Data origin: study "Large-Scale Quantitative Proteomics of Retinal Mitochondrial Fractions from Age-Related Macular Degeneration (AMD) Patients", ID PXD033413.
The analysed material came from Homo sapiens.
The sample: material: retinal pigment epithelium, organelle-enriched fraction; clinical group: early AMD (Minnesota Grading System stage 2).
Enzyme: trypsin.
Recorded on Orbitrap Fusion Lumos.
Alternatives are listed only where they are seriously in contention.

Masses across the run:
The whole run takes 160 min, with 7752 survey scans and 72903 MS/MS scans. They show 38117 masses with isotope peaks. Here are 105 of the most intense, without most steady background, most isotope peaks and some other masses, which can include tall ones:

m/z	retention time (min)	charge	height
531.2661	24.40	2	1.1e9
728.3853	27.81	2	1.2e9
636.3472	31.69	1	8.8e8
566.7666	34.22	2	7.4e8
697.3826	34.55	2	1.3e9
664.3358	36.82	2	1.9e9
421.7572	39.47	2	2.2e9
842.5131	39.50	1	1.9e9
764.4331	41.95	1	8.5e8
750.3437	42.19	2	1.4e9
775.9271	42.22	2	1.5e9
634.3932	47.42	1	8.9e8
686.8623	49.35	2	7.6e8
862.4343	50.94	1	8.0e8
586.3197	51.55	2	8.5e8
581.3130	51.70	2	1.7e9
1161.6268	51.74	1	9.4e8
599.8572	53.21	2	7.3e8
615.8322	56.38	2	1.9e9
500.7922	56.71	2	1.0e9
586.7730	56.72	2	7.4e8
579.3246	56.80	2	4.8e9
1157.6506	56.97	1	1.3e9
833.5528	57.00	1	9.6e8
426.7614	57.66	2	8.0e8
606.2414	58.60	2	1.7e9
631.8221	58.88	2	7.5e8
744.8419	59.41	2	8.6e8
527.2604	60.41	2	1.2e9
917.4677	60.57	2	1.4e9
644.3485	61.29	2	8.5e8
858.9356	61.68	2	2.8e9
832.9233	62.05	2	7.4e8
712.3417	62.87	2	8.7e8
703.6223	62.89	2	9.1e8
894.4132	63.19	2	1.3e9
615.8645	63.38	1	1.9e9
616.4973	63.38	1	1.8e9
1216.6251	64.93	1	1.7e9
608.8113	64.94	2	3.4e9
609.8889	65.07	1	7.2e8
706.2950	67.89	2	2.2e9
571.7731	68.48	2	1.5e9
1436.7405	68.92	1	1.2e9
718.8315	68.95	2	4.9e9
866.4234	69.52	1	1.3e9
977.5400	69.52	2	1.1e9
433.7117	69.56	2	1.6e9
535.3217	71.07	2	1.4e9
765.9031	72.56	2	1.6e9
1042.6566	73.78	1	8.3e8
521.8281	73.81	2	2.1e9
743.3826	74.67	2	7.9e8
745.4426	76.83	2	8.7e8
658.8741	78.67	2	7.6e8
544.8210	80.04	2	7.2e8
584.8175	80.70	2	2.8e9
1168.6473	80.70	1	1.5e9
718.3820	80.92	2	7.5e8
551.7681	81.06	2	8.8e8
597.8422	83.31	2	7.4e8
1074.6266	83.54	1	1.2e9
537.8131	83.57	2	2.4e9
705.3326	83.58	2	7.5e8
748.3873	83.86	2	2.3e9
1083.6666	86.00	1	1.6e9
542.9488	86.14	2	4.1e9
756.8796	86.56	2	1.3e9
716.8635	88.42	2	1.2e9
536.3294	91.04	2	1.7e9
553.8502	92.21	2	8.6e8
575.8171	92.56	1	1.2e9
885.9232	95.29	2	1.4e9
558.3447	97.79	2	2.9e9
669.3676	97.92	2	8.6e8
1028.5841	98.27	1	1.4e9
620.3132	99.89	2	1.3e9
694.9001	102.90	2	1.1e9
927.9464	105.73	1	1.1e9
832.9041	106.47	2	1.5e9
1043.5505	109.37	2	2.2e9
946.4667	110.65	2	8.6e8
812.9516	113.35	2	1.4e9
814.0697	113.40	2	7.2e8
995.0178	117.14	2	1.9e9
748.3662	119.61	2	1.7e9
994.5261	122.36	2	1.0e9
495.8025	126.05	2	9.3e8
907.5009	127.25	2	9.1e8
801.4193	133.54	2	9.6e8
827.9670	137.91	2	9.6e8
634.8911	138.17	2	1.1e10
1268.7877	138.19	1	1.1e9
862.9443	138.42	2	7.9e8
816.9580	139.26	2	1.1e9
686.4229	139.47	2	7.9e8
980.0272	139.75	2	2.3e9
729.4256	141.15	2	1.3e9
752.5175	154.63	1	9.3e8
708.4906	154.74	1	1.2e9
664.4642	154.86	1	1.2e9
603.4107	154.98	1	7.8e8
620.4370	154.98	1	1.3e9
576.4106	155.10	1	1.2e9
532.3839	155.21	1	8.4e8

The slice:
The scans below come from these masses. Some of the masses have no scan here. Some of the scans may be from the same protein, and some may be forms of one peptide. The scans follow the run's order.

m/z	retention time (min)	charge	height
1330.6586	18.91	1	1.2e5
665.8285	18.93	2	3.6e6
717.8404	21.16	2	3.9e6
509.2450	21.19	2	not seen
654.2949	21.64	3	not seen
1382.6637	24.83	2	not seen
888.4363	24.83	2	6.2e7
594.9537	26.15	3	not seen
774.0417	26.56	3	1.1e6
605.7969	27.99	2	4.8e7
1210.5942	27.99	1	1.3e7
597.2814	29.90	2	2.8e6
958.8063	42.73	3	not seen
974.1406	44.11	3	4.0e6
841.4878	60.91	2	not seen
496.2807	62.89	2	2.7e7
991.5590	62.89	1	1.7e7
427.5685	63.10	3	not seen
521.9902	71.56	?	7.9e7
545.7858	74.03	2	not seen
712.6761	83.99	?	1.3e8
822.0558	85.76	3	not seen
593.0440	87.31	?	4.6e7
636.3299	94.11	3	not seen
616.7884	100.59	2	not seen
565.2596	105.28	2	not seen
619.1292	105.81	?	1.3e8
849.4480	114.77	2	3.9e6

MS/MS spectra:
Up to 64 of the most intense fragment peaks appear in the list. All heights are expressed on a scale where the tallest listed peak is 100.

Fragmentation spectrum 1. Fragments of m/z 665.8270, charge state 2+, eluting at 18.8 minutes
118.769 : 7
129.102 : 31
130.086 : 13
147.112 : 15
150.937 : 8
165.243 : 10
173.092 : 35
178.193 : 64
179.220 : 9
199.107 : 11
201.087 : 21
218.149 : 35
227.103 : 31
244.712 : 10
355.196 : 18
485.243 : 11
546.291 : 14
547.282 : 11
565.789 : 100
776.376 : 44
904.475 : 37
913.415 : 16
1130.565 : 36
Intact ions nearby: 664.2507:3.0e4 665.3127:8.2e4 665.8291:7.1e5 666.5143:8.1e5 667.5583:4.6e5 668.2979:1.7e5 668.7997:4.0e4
Fragment ions: 129.10 -> y1-H2O, 130.09 -> y1-NH3, 147.11 -> y1, 173.09 -> a2, 199.11 -> internal-EP-CO, 201.09 -> b2, 218.15 -> y2, 227.10 -> internal-EP, 355.20 -> internal-PEK, 546.29 -> y6, 565.79 -> y11++, 776.38 -> y8, 904.48 -> y9, 913.42 -> b9, 1130.57 -> y11
Putative peptide: AEPEKTEGAAEAK
Conf.: 0.99
Alternatives: -

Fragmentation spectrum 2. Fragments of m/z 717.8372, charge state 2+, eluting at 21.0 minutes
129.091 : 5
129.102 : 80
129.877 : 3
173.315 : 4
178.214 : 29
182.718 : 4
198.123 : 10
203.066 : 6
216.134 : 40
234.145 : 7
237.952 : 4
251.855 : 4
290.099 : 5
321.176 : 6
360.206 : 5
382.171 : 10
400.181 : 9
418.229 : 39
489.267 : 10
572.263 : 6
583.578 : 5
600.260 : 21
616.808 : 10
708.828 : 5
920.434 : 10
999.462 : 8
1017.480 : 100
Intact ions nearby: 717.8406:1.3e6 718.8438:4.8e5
Fragment ions: 129.10 -> y1-H2O, 203.07 -> b2, 216.13 -> y2-H2O, 234.15 -> y2, 290.10 -> b3, 321.18 -> y3, 400.18 -> b4-H2O, 418.23 -> y4, 489.27 -> y5, 572.26 -> b6, 616.81 -> y13++, 708.83 -> prec-H2O++, 920.43 -> y10, 999.46 -> y11-H2O, 1017.48 -> y11
Putative peptide: SDSKPGSSEAAPSSK
Conf.: 0.99
Alternatives: -

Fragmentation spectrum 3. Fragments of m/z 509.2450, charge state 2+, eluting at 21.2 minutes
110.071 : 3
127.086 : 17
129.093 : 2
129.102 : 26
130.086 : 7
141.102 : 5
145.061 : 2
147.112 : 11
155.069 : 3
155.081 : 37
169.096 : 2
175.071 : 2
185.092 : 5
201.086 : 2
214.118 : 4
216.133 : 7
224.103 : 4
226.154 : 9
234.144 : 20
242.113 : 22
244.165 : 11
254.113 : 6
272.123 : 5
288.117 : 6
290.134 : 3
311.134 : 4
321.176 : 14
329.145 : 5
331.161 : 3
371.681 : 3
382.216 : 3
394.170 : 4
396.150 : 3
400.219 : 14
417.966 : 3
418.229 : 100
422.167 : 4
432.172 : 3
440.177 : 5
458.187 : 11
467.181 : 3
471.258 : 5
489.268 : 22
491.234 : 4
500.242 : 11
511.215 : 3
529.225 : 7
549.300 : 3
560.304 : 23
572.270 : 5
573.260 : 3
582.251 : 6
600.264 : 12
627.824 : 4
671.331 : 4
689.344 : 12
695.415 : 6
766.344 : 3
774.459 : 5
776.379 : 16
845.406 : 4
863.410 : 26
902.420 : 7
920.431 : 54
Against scan 2, this peptide measures about 417.18 Da lighter. Shared peaks include scan 2's y2, y3, y4, y5 and y10. Shifted by that mass: that scan's b6 to 155.08 (b2 here).
Fragment ions: 127.09 -> a2, 129.10 -> y1-H2O, 130.09 -> y1-NH3, 141.10 -> internal-AP-CO, 145.06 -> internal-GS, 147.11 -> y1, 155.08 -> b2, 169.10 -> internal-AP, 175.07 -> internal-SS, 185.09 -> internal-PS, 201.09 -> internal-EA, 214.12 -> a3, 216.13 -> y2-H2O, 224.10 -> b3-H2O, 234.14 -> y2, 242.11 -> b3, 254.11 -> internal-EAA-H2O, 272.12 -> internal-EAA, 288.12 -> internal-SEA, 311.13 -> b4-H2O, 321.18 -> y3, 329.15 -> b4, 400.22 -> y4-H2O, 418.23 -> y4, 440.18 -> b5-H2O, 458.19 -> b5, 471.26 -> y5-H2O, 489.27 -> y5, 500.24 -> prec-H2O++, 511.22 -> b6-H2O, 529.23 -> b6, 560.30 -> y6, 572.27 -> a7, 582.25 -> b7-H2O, 600.26 -> b7, 671.33 -> y7-H2O, 689.34 -> y7, 776.38 -> y8, 845.41 -> y9-H2O, 863.41 -> y9, 902.42 -> y10-H2O, 920.43 -> y10
Putative peptide: PGSSEAAPSSK
Conf.: 0.99
Alternatives: -

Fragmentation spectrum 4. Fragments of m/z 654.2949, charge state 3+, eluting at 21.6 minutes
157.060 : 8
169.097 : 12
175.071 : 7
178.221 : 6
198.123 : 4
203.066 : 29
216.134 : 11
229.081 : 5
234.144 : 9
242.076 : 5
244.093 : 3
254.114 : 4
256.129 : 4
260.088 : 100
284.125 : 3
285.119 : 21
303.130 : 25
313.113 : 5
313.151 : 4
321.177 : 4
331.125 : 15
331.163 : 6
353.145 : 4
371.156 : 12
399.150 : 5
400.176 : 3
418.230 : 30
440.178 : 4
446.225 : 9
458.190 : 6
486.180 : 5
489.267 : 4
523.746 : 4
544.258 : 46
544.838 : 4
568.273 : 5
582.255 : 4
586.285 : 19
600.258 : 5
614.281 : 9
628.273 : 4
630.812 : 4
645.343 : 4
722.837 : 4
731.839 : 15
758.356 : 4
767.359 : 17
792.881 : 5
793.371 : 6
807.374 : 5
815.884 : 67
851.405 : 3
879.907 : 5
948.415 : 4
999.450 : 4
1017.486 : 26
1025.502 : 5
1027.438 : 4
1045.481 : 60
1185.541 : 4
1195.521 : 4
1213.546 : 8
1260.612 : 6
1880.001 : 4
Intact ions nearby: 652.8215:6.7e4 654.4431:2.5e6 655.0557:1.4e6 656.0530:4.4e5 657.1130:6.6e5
Against scan 2, this peptide measures about 526.20 Da heavier. The peaks in common include that scan's b2, y2, y3, y4 and y5. Shifted by that mass, divided by the ion's charge: scan 2's y13++ to 879.91 (y19++ here).
Fragment ions: 169.10 -> internal-AP, 175.07 -> a2, 203.07 -> b2, 216.13 -> y2-H2O, 234.14 -> y2, 242.08 -> b3-H2O, 244.09 -> internal-DGA, 256.13 -> internal-PAS, 260.09 -> b3, 303.13 -> a4, 313.11 -> b4-H2O, 313.15 -> internal-DSK-H2O, 321.18 -> y3, 331.13 -> b4, 331.16 -> internal-DSK, 371.16 -> internal-PASD, 418.23 -> y4, 458.19 -> internal-PASDS, 486.18 -> internal-PGS(fo)SE, 489.27 -> y5, 586.29 -> internal-PASDSK, 630.81 -> y13++, 722.84 -> y15-H2O++, 731.84 -> y15++, 767.36 -> y16++, 807.37 -> y17-NH3++, 815.88 -> y17++, 851.41 -> y18++, 879.91 -> y19++, 948.42 -> y10, 1045.48 -> y11, 1260.61 -> y13
Putative peptide: SDGAPASDSKPGS(fo)SEAAPSSK
Conf.: 0.55
Alternatives: SDGAPASDSKPGSS(fo)EAAPSSK, 0.30; something else, 0.15
The doubt is over which residue is modified.

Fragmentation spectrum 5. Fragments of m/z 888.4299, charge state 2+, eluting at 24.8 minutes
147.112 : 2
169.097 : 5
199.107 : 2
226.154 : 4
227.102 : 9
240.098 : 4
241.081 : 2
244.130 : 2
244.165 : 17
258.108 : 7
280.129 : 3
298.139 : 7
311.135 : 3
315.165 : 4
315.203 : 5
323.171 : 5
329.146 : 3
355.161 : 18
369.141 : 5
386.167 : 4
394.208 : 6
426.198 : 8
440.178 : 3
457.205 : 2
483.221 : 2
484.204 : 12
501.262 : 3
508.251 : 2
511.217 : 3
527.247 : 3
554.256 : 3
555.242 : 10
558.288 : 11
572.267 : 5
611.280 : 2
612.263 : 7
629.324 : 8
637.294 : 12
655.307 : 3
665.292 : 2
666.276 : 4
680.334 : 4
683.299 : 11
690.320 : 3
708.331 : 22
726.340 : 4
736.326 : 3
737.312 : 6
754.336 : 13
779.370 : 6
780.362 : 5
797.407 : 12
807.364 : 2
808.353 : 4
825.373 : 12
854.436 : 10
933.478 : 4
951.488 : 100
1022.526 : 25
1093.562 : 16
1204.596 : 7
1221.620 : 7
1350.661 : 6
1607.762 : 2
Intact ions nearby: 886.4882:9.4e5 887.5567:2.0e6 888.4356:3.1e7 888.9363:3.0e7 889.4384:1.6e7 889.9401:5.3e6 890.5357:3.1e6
Fragment ions: 147.11 -> y1, 169.10 -> b2, 199.11 -> internal-PE-CO, 226.15 -> y2-H2O, 227.10 -> internal-PE, 240.10 -> internal-EQ-H2O, 244.17 -> y2, 258.11 -> internal-EQ, 280.13 -> b3-H2O, 298.14 -> b3, 311.14 -> internal-EQA-H2O, 315.20 -> y3, 323.17 -> internal-APGP, 329.15 -> internal-EQA, 355.16 -> internal-PEQ, 386.17 -> internal-QEQ, 394.21 -> internal-PGPAA, 426.20 -> b4, 457.21 -> internal-QEQA, 483.22 -> internal-PAAGGE, 484.20 -> internal-PEQE, 501.26 -> y5, 527.25 -> a5, 555.24 -> b5, 558.29 -> y6, 612.26 -> internal-PEQEQ, 629.32 -> y7, 655.31 -> a6, 665.29 -> b6-H2O, 666.28 -> b6-NH3, 683.30 -> b6, 726.34 -> a7, 736.33 -> b7-H2O, 737.31 -> b7-NH3, 754.34 -> b7, 797.41 -> y9, 807.36 -> b8-H2O, 808.35 -> b8-NH3, 825.37 -> b8, 854.44 -> y10, 933.48 -> y11-H2O, 951.49 -> y11, 1022.53 -> y12, 1093.56 -> y13, 1204.60 -> y14-NH3, 1221.62 -> y14, 1350.66 -> y15, 1607.76 -> y17
Putative peptide: APEQEQAAPGPAAGGEAPK
Conf.: 0.99
Alternatives: -

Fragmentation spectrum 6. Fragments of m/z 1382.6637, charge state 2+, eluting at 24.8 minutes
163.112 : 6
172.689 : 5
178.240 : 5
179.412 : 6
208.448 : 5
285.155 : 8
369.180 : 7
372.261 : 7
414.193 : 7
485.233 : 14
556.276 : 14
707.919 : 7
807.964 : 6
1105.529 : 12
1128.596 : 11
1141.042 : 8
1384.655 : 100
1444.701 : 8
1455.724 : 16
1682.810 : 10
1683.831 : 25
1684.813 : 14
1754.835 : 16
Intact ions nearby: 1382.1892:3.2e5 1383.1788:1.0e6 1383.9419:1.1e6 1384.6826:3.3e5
Fragment ions: 372.26 -> y3, 414.19 -> b5, 485.23 -> b6, 556.28 -> b7, 1128.60 -> y10, 1682.81 -> y16
Putative peptide: AAEAAAAPAESAAPAAGEEPSKEEGEPKK
Conf.: 0.60
Alternatives: something else, 0.40

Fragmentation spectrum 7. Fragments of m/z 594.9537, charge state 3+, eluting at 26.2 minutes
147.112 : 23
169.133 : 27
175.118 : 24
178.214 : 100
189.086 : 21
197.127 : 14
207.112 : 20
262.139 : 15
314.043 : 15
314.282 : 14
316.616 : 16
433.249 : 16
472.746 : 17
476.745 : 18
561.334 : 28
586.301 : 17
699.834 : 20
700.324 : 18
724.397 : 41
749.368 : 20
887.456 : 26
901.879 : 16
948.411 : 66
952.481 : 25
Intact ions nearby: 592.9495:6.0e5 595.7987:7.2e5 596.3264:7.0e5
Fragment ions: 147.11 -> y1, 189.09 -> b2, 262.14 -> y2, 476.75 -> y8++, 749.37 -> y13++, 952.48 -> y8
Putative peptide: STPVTSEEPHTNIQDK
Conf.: 0.90
Alternatives: -

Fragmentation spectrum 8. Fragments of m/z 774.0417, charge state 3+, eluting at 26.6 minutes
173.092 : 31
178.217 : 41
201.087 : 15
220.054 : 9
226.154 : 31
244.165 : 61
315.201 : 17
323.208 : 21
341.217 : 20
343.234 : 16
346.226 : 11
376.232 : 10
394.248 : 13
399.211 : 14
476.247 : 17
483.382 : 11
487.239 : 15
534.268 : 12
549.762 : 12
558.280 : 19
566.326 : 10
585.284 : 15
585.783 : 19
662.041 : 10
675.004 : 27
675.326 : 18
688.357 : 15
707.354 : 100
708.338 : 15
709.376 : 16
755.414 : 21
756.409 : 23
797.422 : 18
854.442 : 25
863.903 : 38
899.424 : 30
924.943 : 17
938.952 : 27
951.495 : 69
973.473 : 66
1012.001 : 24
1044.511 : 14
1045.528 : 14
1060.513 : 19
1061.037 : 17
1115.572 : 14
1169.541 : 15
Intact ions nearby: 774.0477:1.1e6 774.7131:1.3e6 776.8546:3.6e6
Fragment ions: 173.09 -> a2, 201.09 -> b2, 226.15 -> y2-H2O, 244.17 -> y2, 315.20 -> y3, 323.21 -> internal-PPK, 399.21 -> y9++, 476.25 -> y11++, 558.28 -> y6, 675.00 -> y21+++, 707.35 -> y22+++, 797.42 -> y9, 854.44 -> y10, 863.90 -> y18++, 899.42 -> y19++, 938.95 -> b20++, 951.50 -> y11, 1012.00 -> y21++, 1060.51 -> y22++
Putative peptide: AEPPKAPEQEQAAPGPAAGGEAPK with a sodium ion in place of a proton (+21.982 Da) (unlocalised)
Conf.: 0.40
Alternatives: something else, 0.60

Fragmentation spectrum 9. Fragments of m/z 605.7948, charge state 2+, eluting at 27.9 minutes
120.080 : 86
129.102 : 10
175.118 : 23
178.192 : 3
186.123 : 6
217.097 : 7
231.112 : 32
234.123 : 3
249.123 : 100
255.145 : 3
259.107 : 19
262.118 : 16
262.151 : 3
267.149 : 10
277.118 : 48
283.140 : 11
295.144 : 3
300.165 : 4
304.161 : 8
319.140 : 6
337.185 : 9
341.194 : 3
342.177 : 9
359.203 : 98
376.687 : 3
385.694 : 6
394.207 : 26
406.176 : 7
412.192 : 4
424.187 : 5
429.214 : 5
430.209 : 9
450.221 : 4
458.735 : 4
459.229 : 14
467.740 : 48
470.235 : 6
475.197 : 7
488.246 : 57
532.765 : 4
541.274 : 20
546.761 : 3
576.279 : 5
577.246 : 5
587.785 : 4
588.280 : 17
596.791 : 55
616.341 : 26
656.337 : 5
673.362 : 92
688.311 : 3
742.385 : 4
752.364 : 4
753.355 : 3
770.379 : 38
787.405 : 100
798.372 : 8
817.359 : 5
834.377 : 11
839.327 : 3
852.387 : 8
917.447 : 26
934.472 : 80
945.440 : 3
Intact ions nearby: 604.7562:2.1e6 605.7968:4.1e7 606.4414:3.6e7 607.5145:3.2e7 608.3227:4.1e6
Fragment ions: 120.08 -> imm F, 175.12 -> y1, 186.12 -> internal-GK, 234.12 -> internal-FN-CO, 249.12 -> a2, 259.11 -> b2-H2O, 262.12 -> internal-FN, 262.15 -> y2, 267.15 -> internal-FF-CO, 277.12 -> b2, 295.14 -> internal-FF, 300.17 -> internal-NGK, 319.14 -> internal-FNG, 337.19 -> y6++, 341.19 -> y3-H2O, 342.18 -> y3-NH3, 359.20 -> y3, 385.69 -> y7-NH3++, 394.21 -> y7++, 406.18 -> b3-H2O, 424.19 -> b3, 458.74 -> y8-H2O++, 459.23 -> y8-NH3++, 467.74 -> y8++, 470.24 -> y4-H2O, 488.25 -> y4, 532.77 -> y9-NH3++, 541.27 -> y9++, 596.79 -> prec-H2O++, 616.34 -> y5, 656.34 -> y6-NH3, 673.36 -> y6, 770.38 -> y7-NH3, 787.41 -> y7, 834.38 -> b7-H2O, 852.39 -> b7, 917.45 -> y8-NH3, 934.47 -> y8
Putative peptide: EFFNGKEPSR
Conf.: 0.99
Alternatives: -

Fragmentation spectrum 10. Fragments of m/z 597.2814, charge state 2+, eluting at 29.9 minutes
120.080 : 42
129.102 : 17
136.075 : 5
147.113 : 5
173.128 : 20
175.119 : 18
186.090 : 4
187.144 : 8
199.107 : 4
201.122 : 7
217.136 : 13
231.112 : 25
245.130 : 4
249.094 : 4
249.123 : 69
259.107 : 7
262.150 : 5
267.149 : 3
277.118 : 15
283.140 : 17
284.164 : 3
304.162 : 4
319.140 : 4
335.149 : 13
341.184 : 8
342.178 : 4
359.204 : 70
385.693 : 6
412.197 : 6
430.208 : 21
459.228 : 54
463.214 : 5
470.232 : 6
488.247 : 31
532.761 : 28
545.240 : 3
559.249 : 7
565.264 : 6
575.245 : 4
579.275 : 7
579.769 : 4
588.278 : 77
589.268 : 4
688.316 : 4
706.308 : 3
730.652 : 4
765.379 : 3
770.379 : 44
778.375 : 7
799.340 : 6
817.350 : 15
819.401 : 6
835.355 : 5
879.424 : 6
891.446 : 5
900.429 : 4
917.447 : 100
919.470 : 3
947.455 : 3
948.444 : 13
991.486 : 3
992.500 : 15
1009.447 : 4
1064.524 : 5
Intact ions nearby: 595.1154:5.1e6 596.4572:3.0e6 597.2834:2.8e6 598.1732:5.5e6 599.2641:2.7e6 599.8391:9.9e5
Against scan 9, the neutral mass is about 17.03 Da lighter. The peaks in common include scan 9's b2, y1, y2, y3 and y4. Moved by the same mass, divided by the ion's charge: that scan's b7 to 835.36, y7 to 770.38, y7++ to 385.69, y8 to 917.45, y8++ to 459.23.
Fragment ions: 120.08 -> imm F, 175.12 -> y1, 249.12 -> a2, 259.11 -> b2-H2O, 262.15 -> y2, 277.12 -> b2, 283.14 -> internal-N(-nh3)GK, 342.18 -> y3-NH3, 359.20 -> y3, 385.69 -> y7++, 430.21 -> internal-FN(-nh3)GK, 459.23 -> y8++, 470.23 -> y4-H2O, 488.25 -> y4, 532.76 -> y9++, 588.28 -> prec-H2O++, 770.38 -> y7, 817.35 -> b7-H2O, 835.36 -> b7, 917.45 -> y8, 1064.52 -> y9
Putative peptide: EFFN(-nh3)GKEPSR
Conf.: 0.75
Alternatives: something else, 0.25

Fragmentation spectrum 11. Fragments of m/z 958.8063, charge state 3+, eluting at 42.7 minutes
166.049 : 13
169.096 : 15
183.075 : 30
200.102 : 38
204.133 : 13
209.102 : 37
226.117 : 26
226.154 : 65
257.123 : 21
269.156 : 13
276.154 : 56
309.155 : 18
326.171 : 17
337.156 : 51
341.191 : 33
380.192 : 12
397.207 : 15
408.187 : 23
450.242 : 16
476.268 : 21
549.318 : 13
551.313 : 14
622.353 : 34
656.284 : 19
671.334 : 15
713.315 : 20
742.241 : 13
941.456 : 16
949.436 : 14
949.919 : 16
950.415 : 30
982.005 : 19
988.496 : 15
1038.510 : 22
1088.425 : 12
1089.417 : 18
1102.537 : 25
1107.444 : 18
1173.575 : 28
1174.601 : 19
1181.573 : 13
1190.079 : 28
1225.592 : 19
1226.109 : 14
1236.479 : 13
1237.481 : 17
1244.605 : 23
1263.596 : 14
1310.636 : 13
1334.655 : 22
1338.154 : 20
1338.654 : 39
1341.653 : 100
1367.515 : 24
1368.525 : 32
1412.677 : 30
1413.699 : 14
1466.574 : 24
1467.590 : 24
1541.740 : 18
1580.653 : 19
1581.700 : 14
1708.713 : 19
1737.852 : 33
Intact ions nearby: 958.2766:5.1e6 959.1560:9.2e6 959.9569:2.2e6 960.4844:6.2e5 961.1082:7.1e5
Fragment ions: 169.10 -> internal-PA, 183.08 -> b2-NH3, 200.10 -> b2, 226.12 -> internal-GPA, 226.15 -> internal-PK, 257.12 -> b3, 276.15 -> y2, 326.17 -> internal-PVE, 397.21 -> internal-PVEA, 408.19 -> b5-NH3, 476.27 -> y4, 551.31 -> internal-PKPVE, 622.35 -> internal-PKPVEA, 671.33 -> y13++, 982.01 -> y19++, 988.50 -> y9, 1102.54 -> y10, 1173.58 -> y11, 1181.57 -> y23-NH3++, 1190.08 -> y23++, 1225.59 -> y24++, 1244.61 -> y12, 1338.15 -> y27++, 1338.65 -> y27++ M+1, 1341.65 -> y13, 1412.68 -> y14, 1541.74 -> y15, 1737.85 -> y17
Putative peptide: AQGPAASAEEPKPVEAPAANSD(-h2o)QTVTVKE
Conf.: 0.55
Alternatives: AQGPAASAEEPKPVEAPAANSDQT(-h2o)VTVKE, 0.20; AQGPAASAEEPKPVEAPAANS(-h2o)DQTVTVKE, 0.15; something else, 0.10
The doubt is over which residue is modified.

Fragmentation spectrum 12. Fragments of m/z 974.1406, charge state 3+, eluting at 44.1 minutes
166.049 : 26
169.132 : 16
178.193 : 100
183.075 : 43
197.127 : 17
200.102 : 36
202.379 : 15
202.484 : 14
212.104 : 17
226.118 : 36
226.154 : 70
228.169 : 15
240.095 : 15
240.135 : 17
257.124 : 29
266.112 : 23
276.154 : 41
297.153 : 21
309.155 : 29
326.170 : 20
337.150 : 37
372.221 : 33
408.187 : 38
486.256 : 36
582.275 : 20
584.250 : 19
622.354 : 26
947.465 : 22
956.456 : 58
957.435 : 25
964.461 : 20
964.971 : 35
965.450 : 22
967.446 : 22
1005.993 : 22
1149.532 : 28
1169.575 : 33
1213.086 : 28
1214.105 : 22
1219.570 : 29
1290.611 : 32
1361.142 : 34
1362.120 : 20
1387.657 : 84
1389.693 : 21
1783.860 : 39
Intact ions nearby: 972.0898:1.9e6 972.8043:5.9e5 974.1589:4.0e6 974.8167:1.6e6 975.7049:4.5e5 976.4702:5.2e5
Fragment ions: 169.13 -> internal-PV-CO, 183.08 -> b2-NH3, 197.13 -> internal-PV, 200.10 -> b2, 226.12 -> internal-GPA, 226.15 -> internal-PK, 228.17 -> internal-VK, 240.10 -> b3-NH3, 240.14 -> internal-PAA, 257.12 -> b3, 276.15 -> y2, 297.15 -> internal-GPAA, 326.17 -> internal-PVE, 337.15 -> b4-NH3, 408.19 -> b5-NH3, 486.26 -> y4-H2O, 622.35 -> internal-PKPVEA, 947.47 -> y8, 1169.58 -> y22++, 1213.09 -> y23++, 1219.57 -> y11, 1290.61 -> y12, 1361.14 -> y27++, 1387.66 -> y13, 1783.86 -> y17
Putative peptide: AQGPAASAEEPKPVEAPAANSDQTVT(fo)VKE
Conf.: 0.20
Alternatives: AQGPAASAEEPKPVEAPAANSDQT(fo)VTVKE, 0.15; something else, 0.65
The doubt is over which residue is modified.

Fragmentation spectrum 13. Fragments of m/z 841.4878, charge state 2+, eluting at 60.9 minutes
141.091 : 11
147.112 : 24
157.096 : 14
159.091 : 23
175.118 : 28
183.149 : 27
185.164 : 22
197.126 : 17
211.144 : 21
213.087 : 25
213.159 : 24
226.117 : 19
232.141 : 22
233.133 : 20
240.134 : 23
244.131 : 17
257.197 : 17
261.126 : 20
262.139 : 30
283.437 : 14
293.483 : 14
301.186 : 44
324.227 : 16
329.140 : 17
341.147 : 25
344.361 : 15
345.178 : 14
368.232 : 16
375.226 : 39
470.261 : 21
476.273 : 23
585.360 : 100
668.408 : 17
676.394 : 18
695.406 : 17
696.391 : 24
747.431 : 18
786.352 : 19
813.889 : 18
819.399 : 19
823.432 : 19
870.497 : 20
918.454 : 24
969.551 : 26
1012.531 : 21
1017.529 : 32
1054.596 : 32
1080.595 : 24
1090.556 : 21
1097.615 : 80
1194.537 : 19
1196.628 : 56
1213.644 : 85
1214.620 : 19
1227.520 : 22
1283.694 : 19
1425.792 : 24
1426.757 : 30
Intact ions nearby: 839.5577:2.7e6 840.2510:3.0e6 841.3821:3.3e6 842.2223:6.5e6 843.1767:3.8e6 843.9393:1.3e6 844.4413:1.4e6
Fragment ions: 147.11 -> y1, 244.13 -> y2-H2O, 257.20 -> b2, 262.14 -> y2, 324.23 -> internal-PII, 368.23 -> b3-H2O, 375.23 -> y3, 470.26 -> internal-EIVQ, 476.27 -> b8-H2O++, 585.36 -> y5, 695.41 -> y6-H2O, 696.39 -> y6-NH3, 870.50 -> b7, 969.55 -> b8, 1054.60 -> y9, 1080.60 -> b9-NH3, 1097.62 -> b9, 1425.79 -> y12
Putative peptide: KKELEEIVQPIIS(fo)K
Conf.: 0.90
Alternatives: -

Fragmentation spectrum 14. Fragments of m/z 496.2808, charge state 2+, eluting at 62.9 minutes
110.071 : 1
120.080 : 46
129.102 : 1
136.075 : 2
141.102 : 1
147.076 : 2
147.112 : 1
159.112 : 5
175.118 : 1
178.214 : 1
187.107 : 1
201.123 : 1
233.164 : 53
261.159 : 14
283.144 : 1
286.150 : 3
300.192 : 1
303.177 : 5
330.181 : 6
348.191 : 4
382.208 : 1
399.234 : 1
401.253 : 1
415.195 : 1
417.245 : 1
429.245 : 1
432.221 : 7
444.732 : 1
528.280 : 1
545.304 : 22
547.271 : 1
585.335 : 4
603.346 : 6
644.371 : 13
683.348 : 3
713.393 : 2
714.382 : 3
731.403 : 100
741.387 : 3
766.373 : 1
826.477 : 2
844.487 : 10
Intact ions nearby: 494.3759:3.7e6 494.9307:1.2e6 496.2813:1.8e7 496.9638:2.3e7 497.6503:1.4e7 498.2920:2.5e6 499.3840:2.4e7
Fragment ions: 120.08 -> imm F, 147.08 -> y1, 159.11 -> internal-SV-CO, 187.11 -> internal-SV, 201.12 -> internal-LS, 233.16 -> a2, 261.16 -> b2, 286.15 -> y2-NH3, 300.19 -> internal-LSV, 303.18 -> y2, 330.18 -> b3-H2O, 348.19 -> b3, 399.23 -> internal-LER, 415.20 -> y3-NH3, 429.25 -> b4-H2O, 432.22 -> y3, 528.28 -> y4-NH3, 545.30 -> y4, 644.37 -> y5, 713.39 -> y6-H2O, 714.38 -> y6-NH3, 731.40 -> y6, 826.48 -> y7-H2O, 844.49 -> y7
Putative peptide: FLSVLERQ
Conf.: 0.99
Alternatives: -

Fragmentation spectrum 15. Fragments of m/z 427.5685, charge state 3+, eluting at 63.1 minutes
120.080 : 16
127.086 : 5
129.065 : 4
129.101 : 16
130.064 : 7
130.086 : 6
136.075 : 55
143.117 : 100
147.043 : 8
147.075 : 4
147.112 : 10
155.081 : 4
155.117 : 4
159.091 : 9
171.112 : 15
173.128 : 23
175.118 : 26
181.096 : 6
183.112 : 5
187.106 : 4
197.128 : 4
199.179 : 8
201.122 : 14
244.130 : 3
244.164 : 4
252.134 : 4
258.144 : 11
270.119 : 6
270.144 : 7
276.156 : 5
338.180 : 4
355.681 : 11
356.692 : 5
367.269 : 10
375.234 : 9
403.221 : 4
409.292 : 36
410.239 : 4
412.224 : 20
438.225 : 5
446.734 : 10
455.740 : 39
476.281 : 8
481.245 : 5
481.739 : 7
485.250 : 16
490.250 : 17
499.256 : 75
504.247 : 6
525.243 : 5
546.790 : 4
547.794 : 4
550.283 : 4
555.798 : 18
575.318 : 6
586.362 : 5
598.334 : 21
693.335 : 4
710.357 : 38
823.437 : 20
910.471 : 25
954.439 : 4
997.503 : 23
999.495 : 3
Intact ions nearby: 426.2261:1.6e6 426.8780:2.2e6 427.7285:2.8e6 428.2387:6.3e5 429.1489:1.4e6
Fragment ions: 120.08 -> imm F, 129.10 -> y1-H2O, 130.09 -> y1-NH3, 143.12 -> a2, 147.11 -> y1, 159.09 -> imm W, 171.11 -> b2, 173.13 -> internal-IS-CO, 183.11 -> internal-IS-H2O, 201.12 -> internal-IS, 258.14 -> y2-H2O, 276.16 -> y2, 446.73 -> y7-H2O++, 455.74 -> y7++, 490.25 -> y8-H2O++, 499.26 -> y8++, 546.79 -> y9-H2O++, 555.80 -> y9++, 910.47 -> y7, 997.50 -> y8
Putative peptide: LGISTFWSLEK
Conf.: 0.95
Alternatives: -

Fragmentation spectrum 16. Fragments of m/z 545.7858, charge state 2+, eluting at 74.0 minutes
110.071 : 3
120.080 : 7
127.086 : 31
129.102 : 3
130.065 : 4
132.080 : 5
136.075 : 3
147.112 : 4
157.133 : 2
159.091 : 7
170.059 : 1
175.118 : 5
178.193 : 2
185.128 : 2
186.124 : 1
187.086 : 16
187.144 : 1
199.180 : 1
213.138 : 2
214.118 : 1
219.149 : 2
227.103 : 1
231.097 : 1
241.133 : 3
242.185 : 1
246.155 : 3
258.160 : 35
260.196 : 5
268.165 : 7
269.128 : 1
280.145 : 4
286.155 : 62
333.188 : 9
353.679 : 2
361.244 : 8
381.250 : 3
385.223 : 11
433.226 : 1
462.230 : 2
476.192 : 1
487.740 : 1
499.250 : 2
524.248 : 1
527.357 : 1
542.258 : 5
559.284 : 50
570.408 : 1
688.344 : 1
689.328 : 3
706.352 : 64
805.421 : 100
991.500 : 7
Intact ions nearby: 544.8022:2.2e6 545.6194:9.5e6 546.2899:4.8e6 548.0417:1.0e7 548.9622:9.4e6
Fragment ions: 120.08 -> imm F, 159.09 -> imm W, 175.12 -> y1, 227.10 -> internal-PE, 258.16 -> a2, 280.15 -> y5++, 286.16 -> b2, 333.19 -> y3, 353.68 -> y6++, 385.22 -> b3, 433.23 -> internal-WVF, 462.23 -> y4, 487.74 -> y8-NH3++, 542.26 -> y5-NH3, 559.28 -> y5, 688.34 -> y6-H2O, 689.33 -> y6-NH3, 706.35 -> y6, 805.42 -> y7, 991.50 -> y8
Putative peptide: VWVFPEGTR
Conf.: 0.99
Alternatives: -

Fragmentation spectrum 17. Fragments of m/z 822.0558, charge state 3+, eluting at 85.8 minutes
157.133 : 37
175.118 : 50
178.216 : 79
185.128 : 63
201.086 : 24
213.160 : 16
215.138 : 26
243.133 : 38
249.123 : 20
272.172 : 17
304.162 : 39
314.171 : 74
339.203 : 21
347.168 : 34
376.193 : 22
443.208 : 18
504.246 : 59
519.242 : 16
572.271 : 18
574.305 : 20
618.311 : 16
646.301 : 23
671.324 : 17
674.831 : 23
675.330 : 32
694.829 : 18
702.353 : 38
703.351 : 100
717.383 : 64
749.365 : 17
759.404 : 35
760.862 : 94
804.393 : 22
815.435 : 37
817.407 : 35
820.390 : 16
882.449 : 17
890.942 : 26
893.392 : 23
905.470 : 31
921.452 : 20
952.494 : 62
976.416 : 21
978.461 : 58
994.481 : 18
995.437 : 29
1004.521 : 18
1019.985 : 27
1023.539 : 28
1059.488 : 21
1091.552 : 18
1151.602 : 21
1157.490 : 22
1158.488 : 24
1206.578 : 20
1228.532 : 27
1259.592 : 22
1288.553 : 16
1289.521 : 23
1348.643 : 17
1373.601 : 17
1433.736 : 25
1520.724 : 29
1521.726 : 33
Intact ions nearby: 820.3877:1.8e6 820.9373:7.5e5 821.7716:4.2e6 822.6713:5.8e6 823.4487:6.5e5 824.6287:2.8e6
Fragment ions: 175.12 -> y1, 304.16 -> y2, 339.20 -> b4, 618.31 -> y5, 749.37 -> y6, 820.39 -> y7, 921.45 -> y8, 978.46 -> y9, 1091.55 -> y10, 1206.58 -> y11, 1259.59 -> y12-H2O, 1373.60 -> b14
Putative peptide: LPGAIC(cam)SLTC(cam)GGADIGTAMAKDER
Conf.: 0.90
Alternatives: -

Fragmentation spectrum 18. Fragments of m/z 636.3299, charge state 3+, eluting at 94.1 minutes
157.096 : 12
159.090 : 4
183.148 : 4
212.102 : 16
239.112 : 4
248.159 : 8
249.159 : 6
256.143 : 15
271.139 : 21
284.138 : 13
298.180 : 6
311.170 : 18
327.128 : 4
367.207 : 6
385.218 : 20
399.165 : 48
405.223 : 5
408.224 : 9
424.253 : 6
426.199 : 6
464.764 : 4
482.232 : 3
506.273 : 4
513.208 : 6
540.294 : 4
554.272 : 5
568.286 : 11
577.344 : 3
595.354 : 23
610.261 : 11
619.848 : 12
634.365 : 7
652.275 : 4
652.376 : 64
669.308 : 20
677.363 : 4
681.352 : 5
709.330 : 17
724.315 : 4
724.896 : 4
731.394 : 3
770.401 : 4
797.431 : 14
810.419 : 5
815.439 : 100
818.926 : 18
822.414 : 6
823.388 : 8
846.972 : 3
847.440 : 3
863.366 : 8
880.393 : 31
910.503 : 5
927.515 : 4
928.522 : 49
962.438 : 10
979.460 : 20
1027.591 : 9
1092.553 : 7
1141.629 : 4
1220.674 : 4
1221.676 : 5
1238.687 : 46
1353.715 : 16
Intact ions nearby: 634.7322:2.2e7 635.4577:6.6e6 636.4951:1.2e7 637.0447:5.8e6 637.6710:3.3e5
Fragment ions: 157.10 -> b2, 159.09 -> imm W, 212.10 -> internal-NP, 239.11 -> internal-HT, 248.16 -> y2, 256.14 -> internal-PW-CO, 271.14 -> b3, 284.14 -> internal-PW, 298.18 -> y5++, 311.17 -> internal-PNV, 327.13 -> internal-DPN, 367.21 -> y3-H2O, 385.22 -> y3, 399.17 -> internal-PWD, 405.22 -> internal-GPLH, 408.22 -> y7++, 424.25 -> internal-PNVL, 426.20 -> internal-DPNV, 464.76 -> y8++, 513.21 -> internal-NPWD, 554.27 -> b5, 577.34 -> y5-H2O, 595.35 -> y5, 610.26 -> internal-PWDPN, 619.85 -> y11++, 634.37 -> y6-H2O, 652.28 -> b6-NH3, 652.38 -> y6, 677.36 -> y12++, 709.33 -> internal-PWDPNV, 770.40 -> y13++, 797.43 -> y7-H2O, 810.42 -> y14-NH3++, 815.44 -> y7, 818.93 -> y14++, 863.37 -> b8-NH3, 880.39 -> b8, 910.50 -> y8-H2O, 928.52 -> y8, 962.44 -> b9-NH3, 979.46 -> b9, 1027.59 -> y9, 1092.55 -> b10, 1141.63 -> y10, 1220.67 -> y11-H2O, 1221.68 -> y11-H2O M+1, 1238.69 -> y11, 1353.72 -> y12
Putative peptide: VGNPWDPNVLYGPLHTK
Conf.: 0.99
Alternatives: -

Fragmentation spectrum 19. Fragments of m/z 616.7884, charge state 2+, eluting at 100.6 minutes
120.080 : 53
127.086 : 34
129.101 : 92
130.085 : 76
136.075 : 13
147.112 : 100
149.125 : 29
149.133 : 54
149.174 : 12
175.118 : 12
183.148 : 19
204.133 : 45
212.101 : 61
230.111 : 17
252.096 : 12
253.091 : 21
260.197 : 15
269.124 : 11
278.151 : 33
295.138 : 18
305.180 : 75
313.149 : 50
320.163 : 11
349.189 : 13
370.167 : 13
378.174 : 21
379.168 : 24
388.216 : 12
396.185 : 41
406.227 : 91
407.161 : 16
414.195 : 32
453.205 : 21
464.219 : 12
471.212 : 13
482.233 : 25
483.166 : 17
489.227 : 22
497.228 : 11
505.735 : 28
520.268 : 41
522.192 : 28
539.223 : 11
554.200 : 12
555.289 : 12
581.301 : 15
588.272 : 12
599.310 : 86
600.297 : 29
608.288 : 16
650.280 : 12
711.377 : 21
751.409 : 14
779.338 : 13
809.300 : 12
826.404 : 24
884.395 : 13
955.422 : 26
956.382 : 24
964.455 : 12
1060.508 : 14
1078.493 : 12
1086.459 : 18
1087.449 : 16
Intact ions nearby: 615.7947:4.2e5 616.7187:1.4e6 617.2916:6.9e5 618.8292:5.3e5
Fragment ions: 120.08 -> imm F, 127.09 -> a2, 129.10 -> y1-H2O, 130.09 -> y1-NH3, 147.11 -> y1, 252.10 -> b3-H2O, 278.15 -> y2, 349.19 -> y3, 379.17 -> a4, 407.16 -> b4, 482.23 -> y8++, 522.19 -> b5, 588.27 -> y10++, 650.28 -> b6, 711.38 -> y6, 779.34 -> b7-H2O, 826.40 -> y7, 884.40 -> b8, 955.42 -> b9, 1078.49 -> y9, 1086.46 -> b10
Putative peptide: GPDHDKFSAMK
Conf.: 0.99
Alternatives: -

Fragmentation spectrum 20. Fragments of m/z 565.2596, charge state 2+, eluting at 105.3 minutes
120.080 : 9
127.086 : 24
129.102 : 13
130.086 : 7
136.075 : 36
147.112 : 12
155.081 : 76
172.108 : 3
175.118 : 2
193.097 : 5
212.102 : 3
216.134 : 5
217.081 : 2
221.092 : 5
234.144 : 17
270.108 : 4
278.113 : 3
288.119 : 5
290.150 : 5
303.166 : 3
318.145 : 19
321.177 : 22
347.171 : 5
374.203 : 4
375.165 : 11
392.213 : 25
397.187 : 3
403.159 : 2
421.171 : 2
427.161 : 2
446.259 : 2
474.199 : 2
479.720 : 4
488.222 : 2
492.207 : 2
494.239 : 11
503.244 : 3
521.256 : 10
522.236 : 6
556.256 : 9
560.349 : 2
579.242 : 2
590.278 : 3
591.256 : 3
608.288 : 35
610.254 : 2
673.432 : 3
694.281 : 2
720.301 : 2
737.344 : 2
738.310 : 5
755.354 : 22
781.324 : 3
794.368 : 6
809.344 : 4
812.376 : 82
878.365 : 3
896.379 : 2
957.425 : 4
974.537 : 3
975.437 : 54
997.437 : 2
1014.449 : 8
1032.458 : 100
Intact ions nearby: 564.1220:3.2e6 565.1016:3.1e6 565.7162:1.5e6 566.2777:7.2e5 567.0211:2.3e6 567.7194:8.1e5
Fragment ions: 120.08 -> imm F, 127.09 -> a2, 129.10 -> y1-H2O, 130.09 -> y1-NH3, 136.08 -> imm Y, 147.11 -> y1, 155.08 -> b2, 193.10 -> internal-GY-CO, 216.13 -> y2-H2O, 217.08 -> internal-SE, 221.09 -> internal-GY, 234.14 -> y2, 270.11 -> internal-SEA-H2O, 278.11 -> internal-GYG, 288.12 -> internal-SEA, 290.15 -> a3, 303.17 -> y3-H2O, 318.15 -> b3, 321.18 -> y3, 347.17 -> a4, 374.20 -> y4-H2O, 375.17 -> b4, 392.21 -> y4, 421.17 -> internal-GFSE, 488.22 -> y9++, 494.24 -> a5, 503.24 -> y5-H2O, 521.26 -> y5, 522.24 -> b5, 556.26 -> prec-H2O++, 590.28 -> y6-H2O, 591.26 -> b6-H2O, 608.29 -> y6, 720.30 -> b7-H2O, 737.34 -> y7-H2O, 738.31 -> b7, 755.35 -> y7, 794.37 -> y8-H2O, 809.34 -> b8, 812.38 -> y8, 878.37 -> b9-H2O, 896.38 -> b9, 957.43 -> y9-H2O, 975.44 -> y9, 1014.45 -> y10-H2O, 1032.46 -> y10
Putative peptide: PGYGFSEASSK
Conf.: 0.99
Alternatives: -

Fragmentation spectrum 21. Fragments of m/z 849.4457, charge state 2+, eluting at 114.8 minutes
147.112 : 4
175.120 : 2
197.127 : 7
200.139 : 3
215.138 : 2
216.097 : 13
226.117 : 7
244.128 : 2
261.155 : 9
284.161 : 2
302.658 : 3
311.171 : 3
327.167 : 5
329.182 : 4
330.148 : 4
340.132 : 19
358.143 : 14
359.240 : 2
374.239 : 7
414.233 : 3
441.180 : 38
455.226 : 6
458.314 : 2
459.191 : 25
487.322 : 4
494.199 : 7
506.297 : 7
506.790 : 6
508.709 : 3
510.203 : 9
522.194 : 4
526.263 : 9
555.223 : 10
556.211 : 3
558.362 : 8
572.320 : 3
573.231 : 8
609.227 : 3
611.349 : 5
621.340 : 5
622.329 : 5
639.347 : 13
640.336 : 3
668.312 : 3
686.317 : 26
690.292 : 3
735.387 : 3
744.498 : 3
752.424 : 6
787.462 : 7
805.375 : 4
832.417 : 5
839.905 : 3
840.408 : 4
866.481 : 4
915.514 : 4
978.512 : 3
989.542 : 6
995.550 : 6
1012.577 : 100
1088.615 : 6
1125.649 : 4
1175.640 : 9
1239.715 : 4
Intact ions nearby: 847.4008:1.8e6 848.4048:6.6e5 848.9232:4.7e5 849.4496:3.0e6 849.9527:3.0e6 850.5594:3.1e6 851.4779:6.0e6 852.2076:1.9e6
Fragment ions: 147.11 -> y1, 197.13 -> internal-TL-H2O, 215.14 -> internal-TL, 216.10 -> internal-TN, 226.12 -> internal-PQ, 244.13 -> y2-NH3, 261.16 -> y2, 311.17 -> internal-LTN-H2O, 327.17 -> internal-PQT, 329.18 -> internal-LTN, 330.15 -> a3, 340.13 -> b3-H2O, 358.14 -> b3, 374.24 -> y3, 414.23 -> internal-TQAL, 441.18 -> b4-H2O, 455.23 -> internal-PQTQ, 459.19 -> b4, 487.32 -> y4, 506.79 -> y9++, 526.26 -> internal-PQTQA, 555.22 -> b5-H2O, 556.21 -> b5-NH3, 558.36 -> y5, 573.23 -> b5, 611.35 -> y11-H2O++, 639.35 -> internal-PQTQAL, 668.31 -> b6-H2O, 686.32 -> b6, 787.46 -> y7, 915.51 -> y8, 995.55 -> y9-NH3, 1012.58 -> y9, 1125.65 -> y10, 1239.72 -> y11
Putative peptide: C(pyrocam)TLTNIPQTQALLNK
Conf.: 0.70
Alternatives: something else, 0.30

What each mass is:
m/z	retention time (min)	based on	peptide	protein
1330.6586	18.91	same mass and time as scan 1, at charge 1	AEPEKTEGAAEAK	BASP1
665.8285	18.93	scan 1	AEPEKTEGAAEAK	BASP1
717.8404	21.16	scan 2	SDSKPGSSEAAPSSK	BASP1
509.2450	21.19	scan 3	PGSSEAAPSSK	BASP1
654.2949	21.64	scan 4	SDGAPASDSKPGS(fo)SEAAPSSK (uncertain)	BASP1, if the peptide is right
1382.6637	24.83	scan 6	AAEAAAAPAESAAPAAGEEPSKEEGEPKK (uncertain)	BASP1, if the peptide is right
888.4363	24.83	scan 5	APEQEQAAPGPAAGGEAPK	BASP1
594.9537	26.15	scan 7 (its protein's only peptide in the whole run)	STPVTSEEPHTNIQDK	CNGB3 (rests on one peptide)
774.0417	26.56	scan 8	AEPPKAPEQEQAAPGPAAGGEAPK, carrying a sodium ion in place of a proton (+21.982 Da) at an undetermined site (only a guess)	BASP1, if the peptide is right
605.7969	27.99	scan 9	EFFNGKEPSR	HSPA5
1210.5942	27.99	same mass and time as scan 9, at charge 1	EFFNGKEPSR	HSPA5
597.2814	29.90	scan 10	EFFN(-nh3)GKEPSR (uncertain)	HSPA5, if the peptide is right
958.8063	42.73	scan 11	AQGPAASAEEPKPVEAPAANSD(-h2o)QTVTVKE (site uncertain)	BASP1
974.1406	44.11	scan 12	AQGPAASAEEPKPVEAPAANSDQTVT(fo)VKE (only a guess)	BASP1, if the peptide is right
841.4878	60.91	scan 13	KKELEEIVQPIIS(fo)K	HSPA5
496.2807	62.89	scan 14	FLSVLERQ	EPHX1
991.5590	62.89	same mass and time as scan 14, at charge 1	FLSVLERQ	EPHX1
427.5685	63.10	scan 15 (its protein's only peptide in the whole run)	LGISTFWSLEK	KIF14 (rests on one peptide)
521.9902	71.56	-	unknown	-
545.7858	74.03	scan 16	VWVFPEGTR	AGPAT1
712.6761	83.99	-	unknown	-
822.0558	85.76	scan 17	LPGAIC(cam)SLTC(cam)GGADIGTAMAKDER	ALDH7A1
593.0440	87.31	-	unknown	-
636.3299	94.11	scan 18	VGNPWDPNVLYGPLHTK	ALDH7A1
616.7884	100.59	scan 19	GPDHDKFSAMK	PRKCSH
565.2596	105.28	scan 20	PGYGFSEASSK	EPHX1
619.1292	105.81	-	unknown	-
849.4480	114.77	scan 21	C(pyrocam)TLTNIPQTQALLNK (uncertain)	SEC24B, if the peptide is right

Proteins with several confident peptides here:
- Scans 1, 2, 3, 5 and 11: 5 peptides of Brain acid soluble protein 1 (BASP1, P80723). These scans cover residues 85-97, 103-121, 170-184 and 199-227 of its 227 residues. Scans 4, 6, 8 and 12 may belong here too.
- Scans 9 and 13: 2 peptides of Endoplasmic reticulum chaperone BiP (HSPA5, P11021). These scans cover residues 377-386 and 620-633 of its 654 residues. Scan 10 may belong here too.
- Scans 14 and 20: 2 peptides of Epoxide hydrolase 1 (EPHX1, P07099). These scans cover residues 186-196 and 448-455 of its 455 residues.
- Scans 17 and 18: 2 peptides of Alpha-aminoadipic semialdehyde dehydrogenase (ALDH7A1, P49419). These scans cover residues 243-266 and 359-375 of its 539 residues.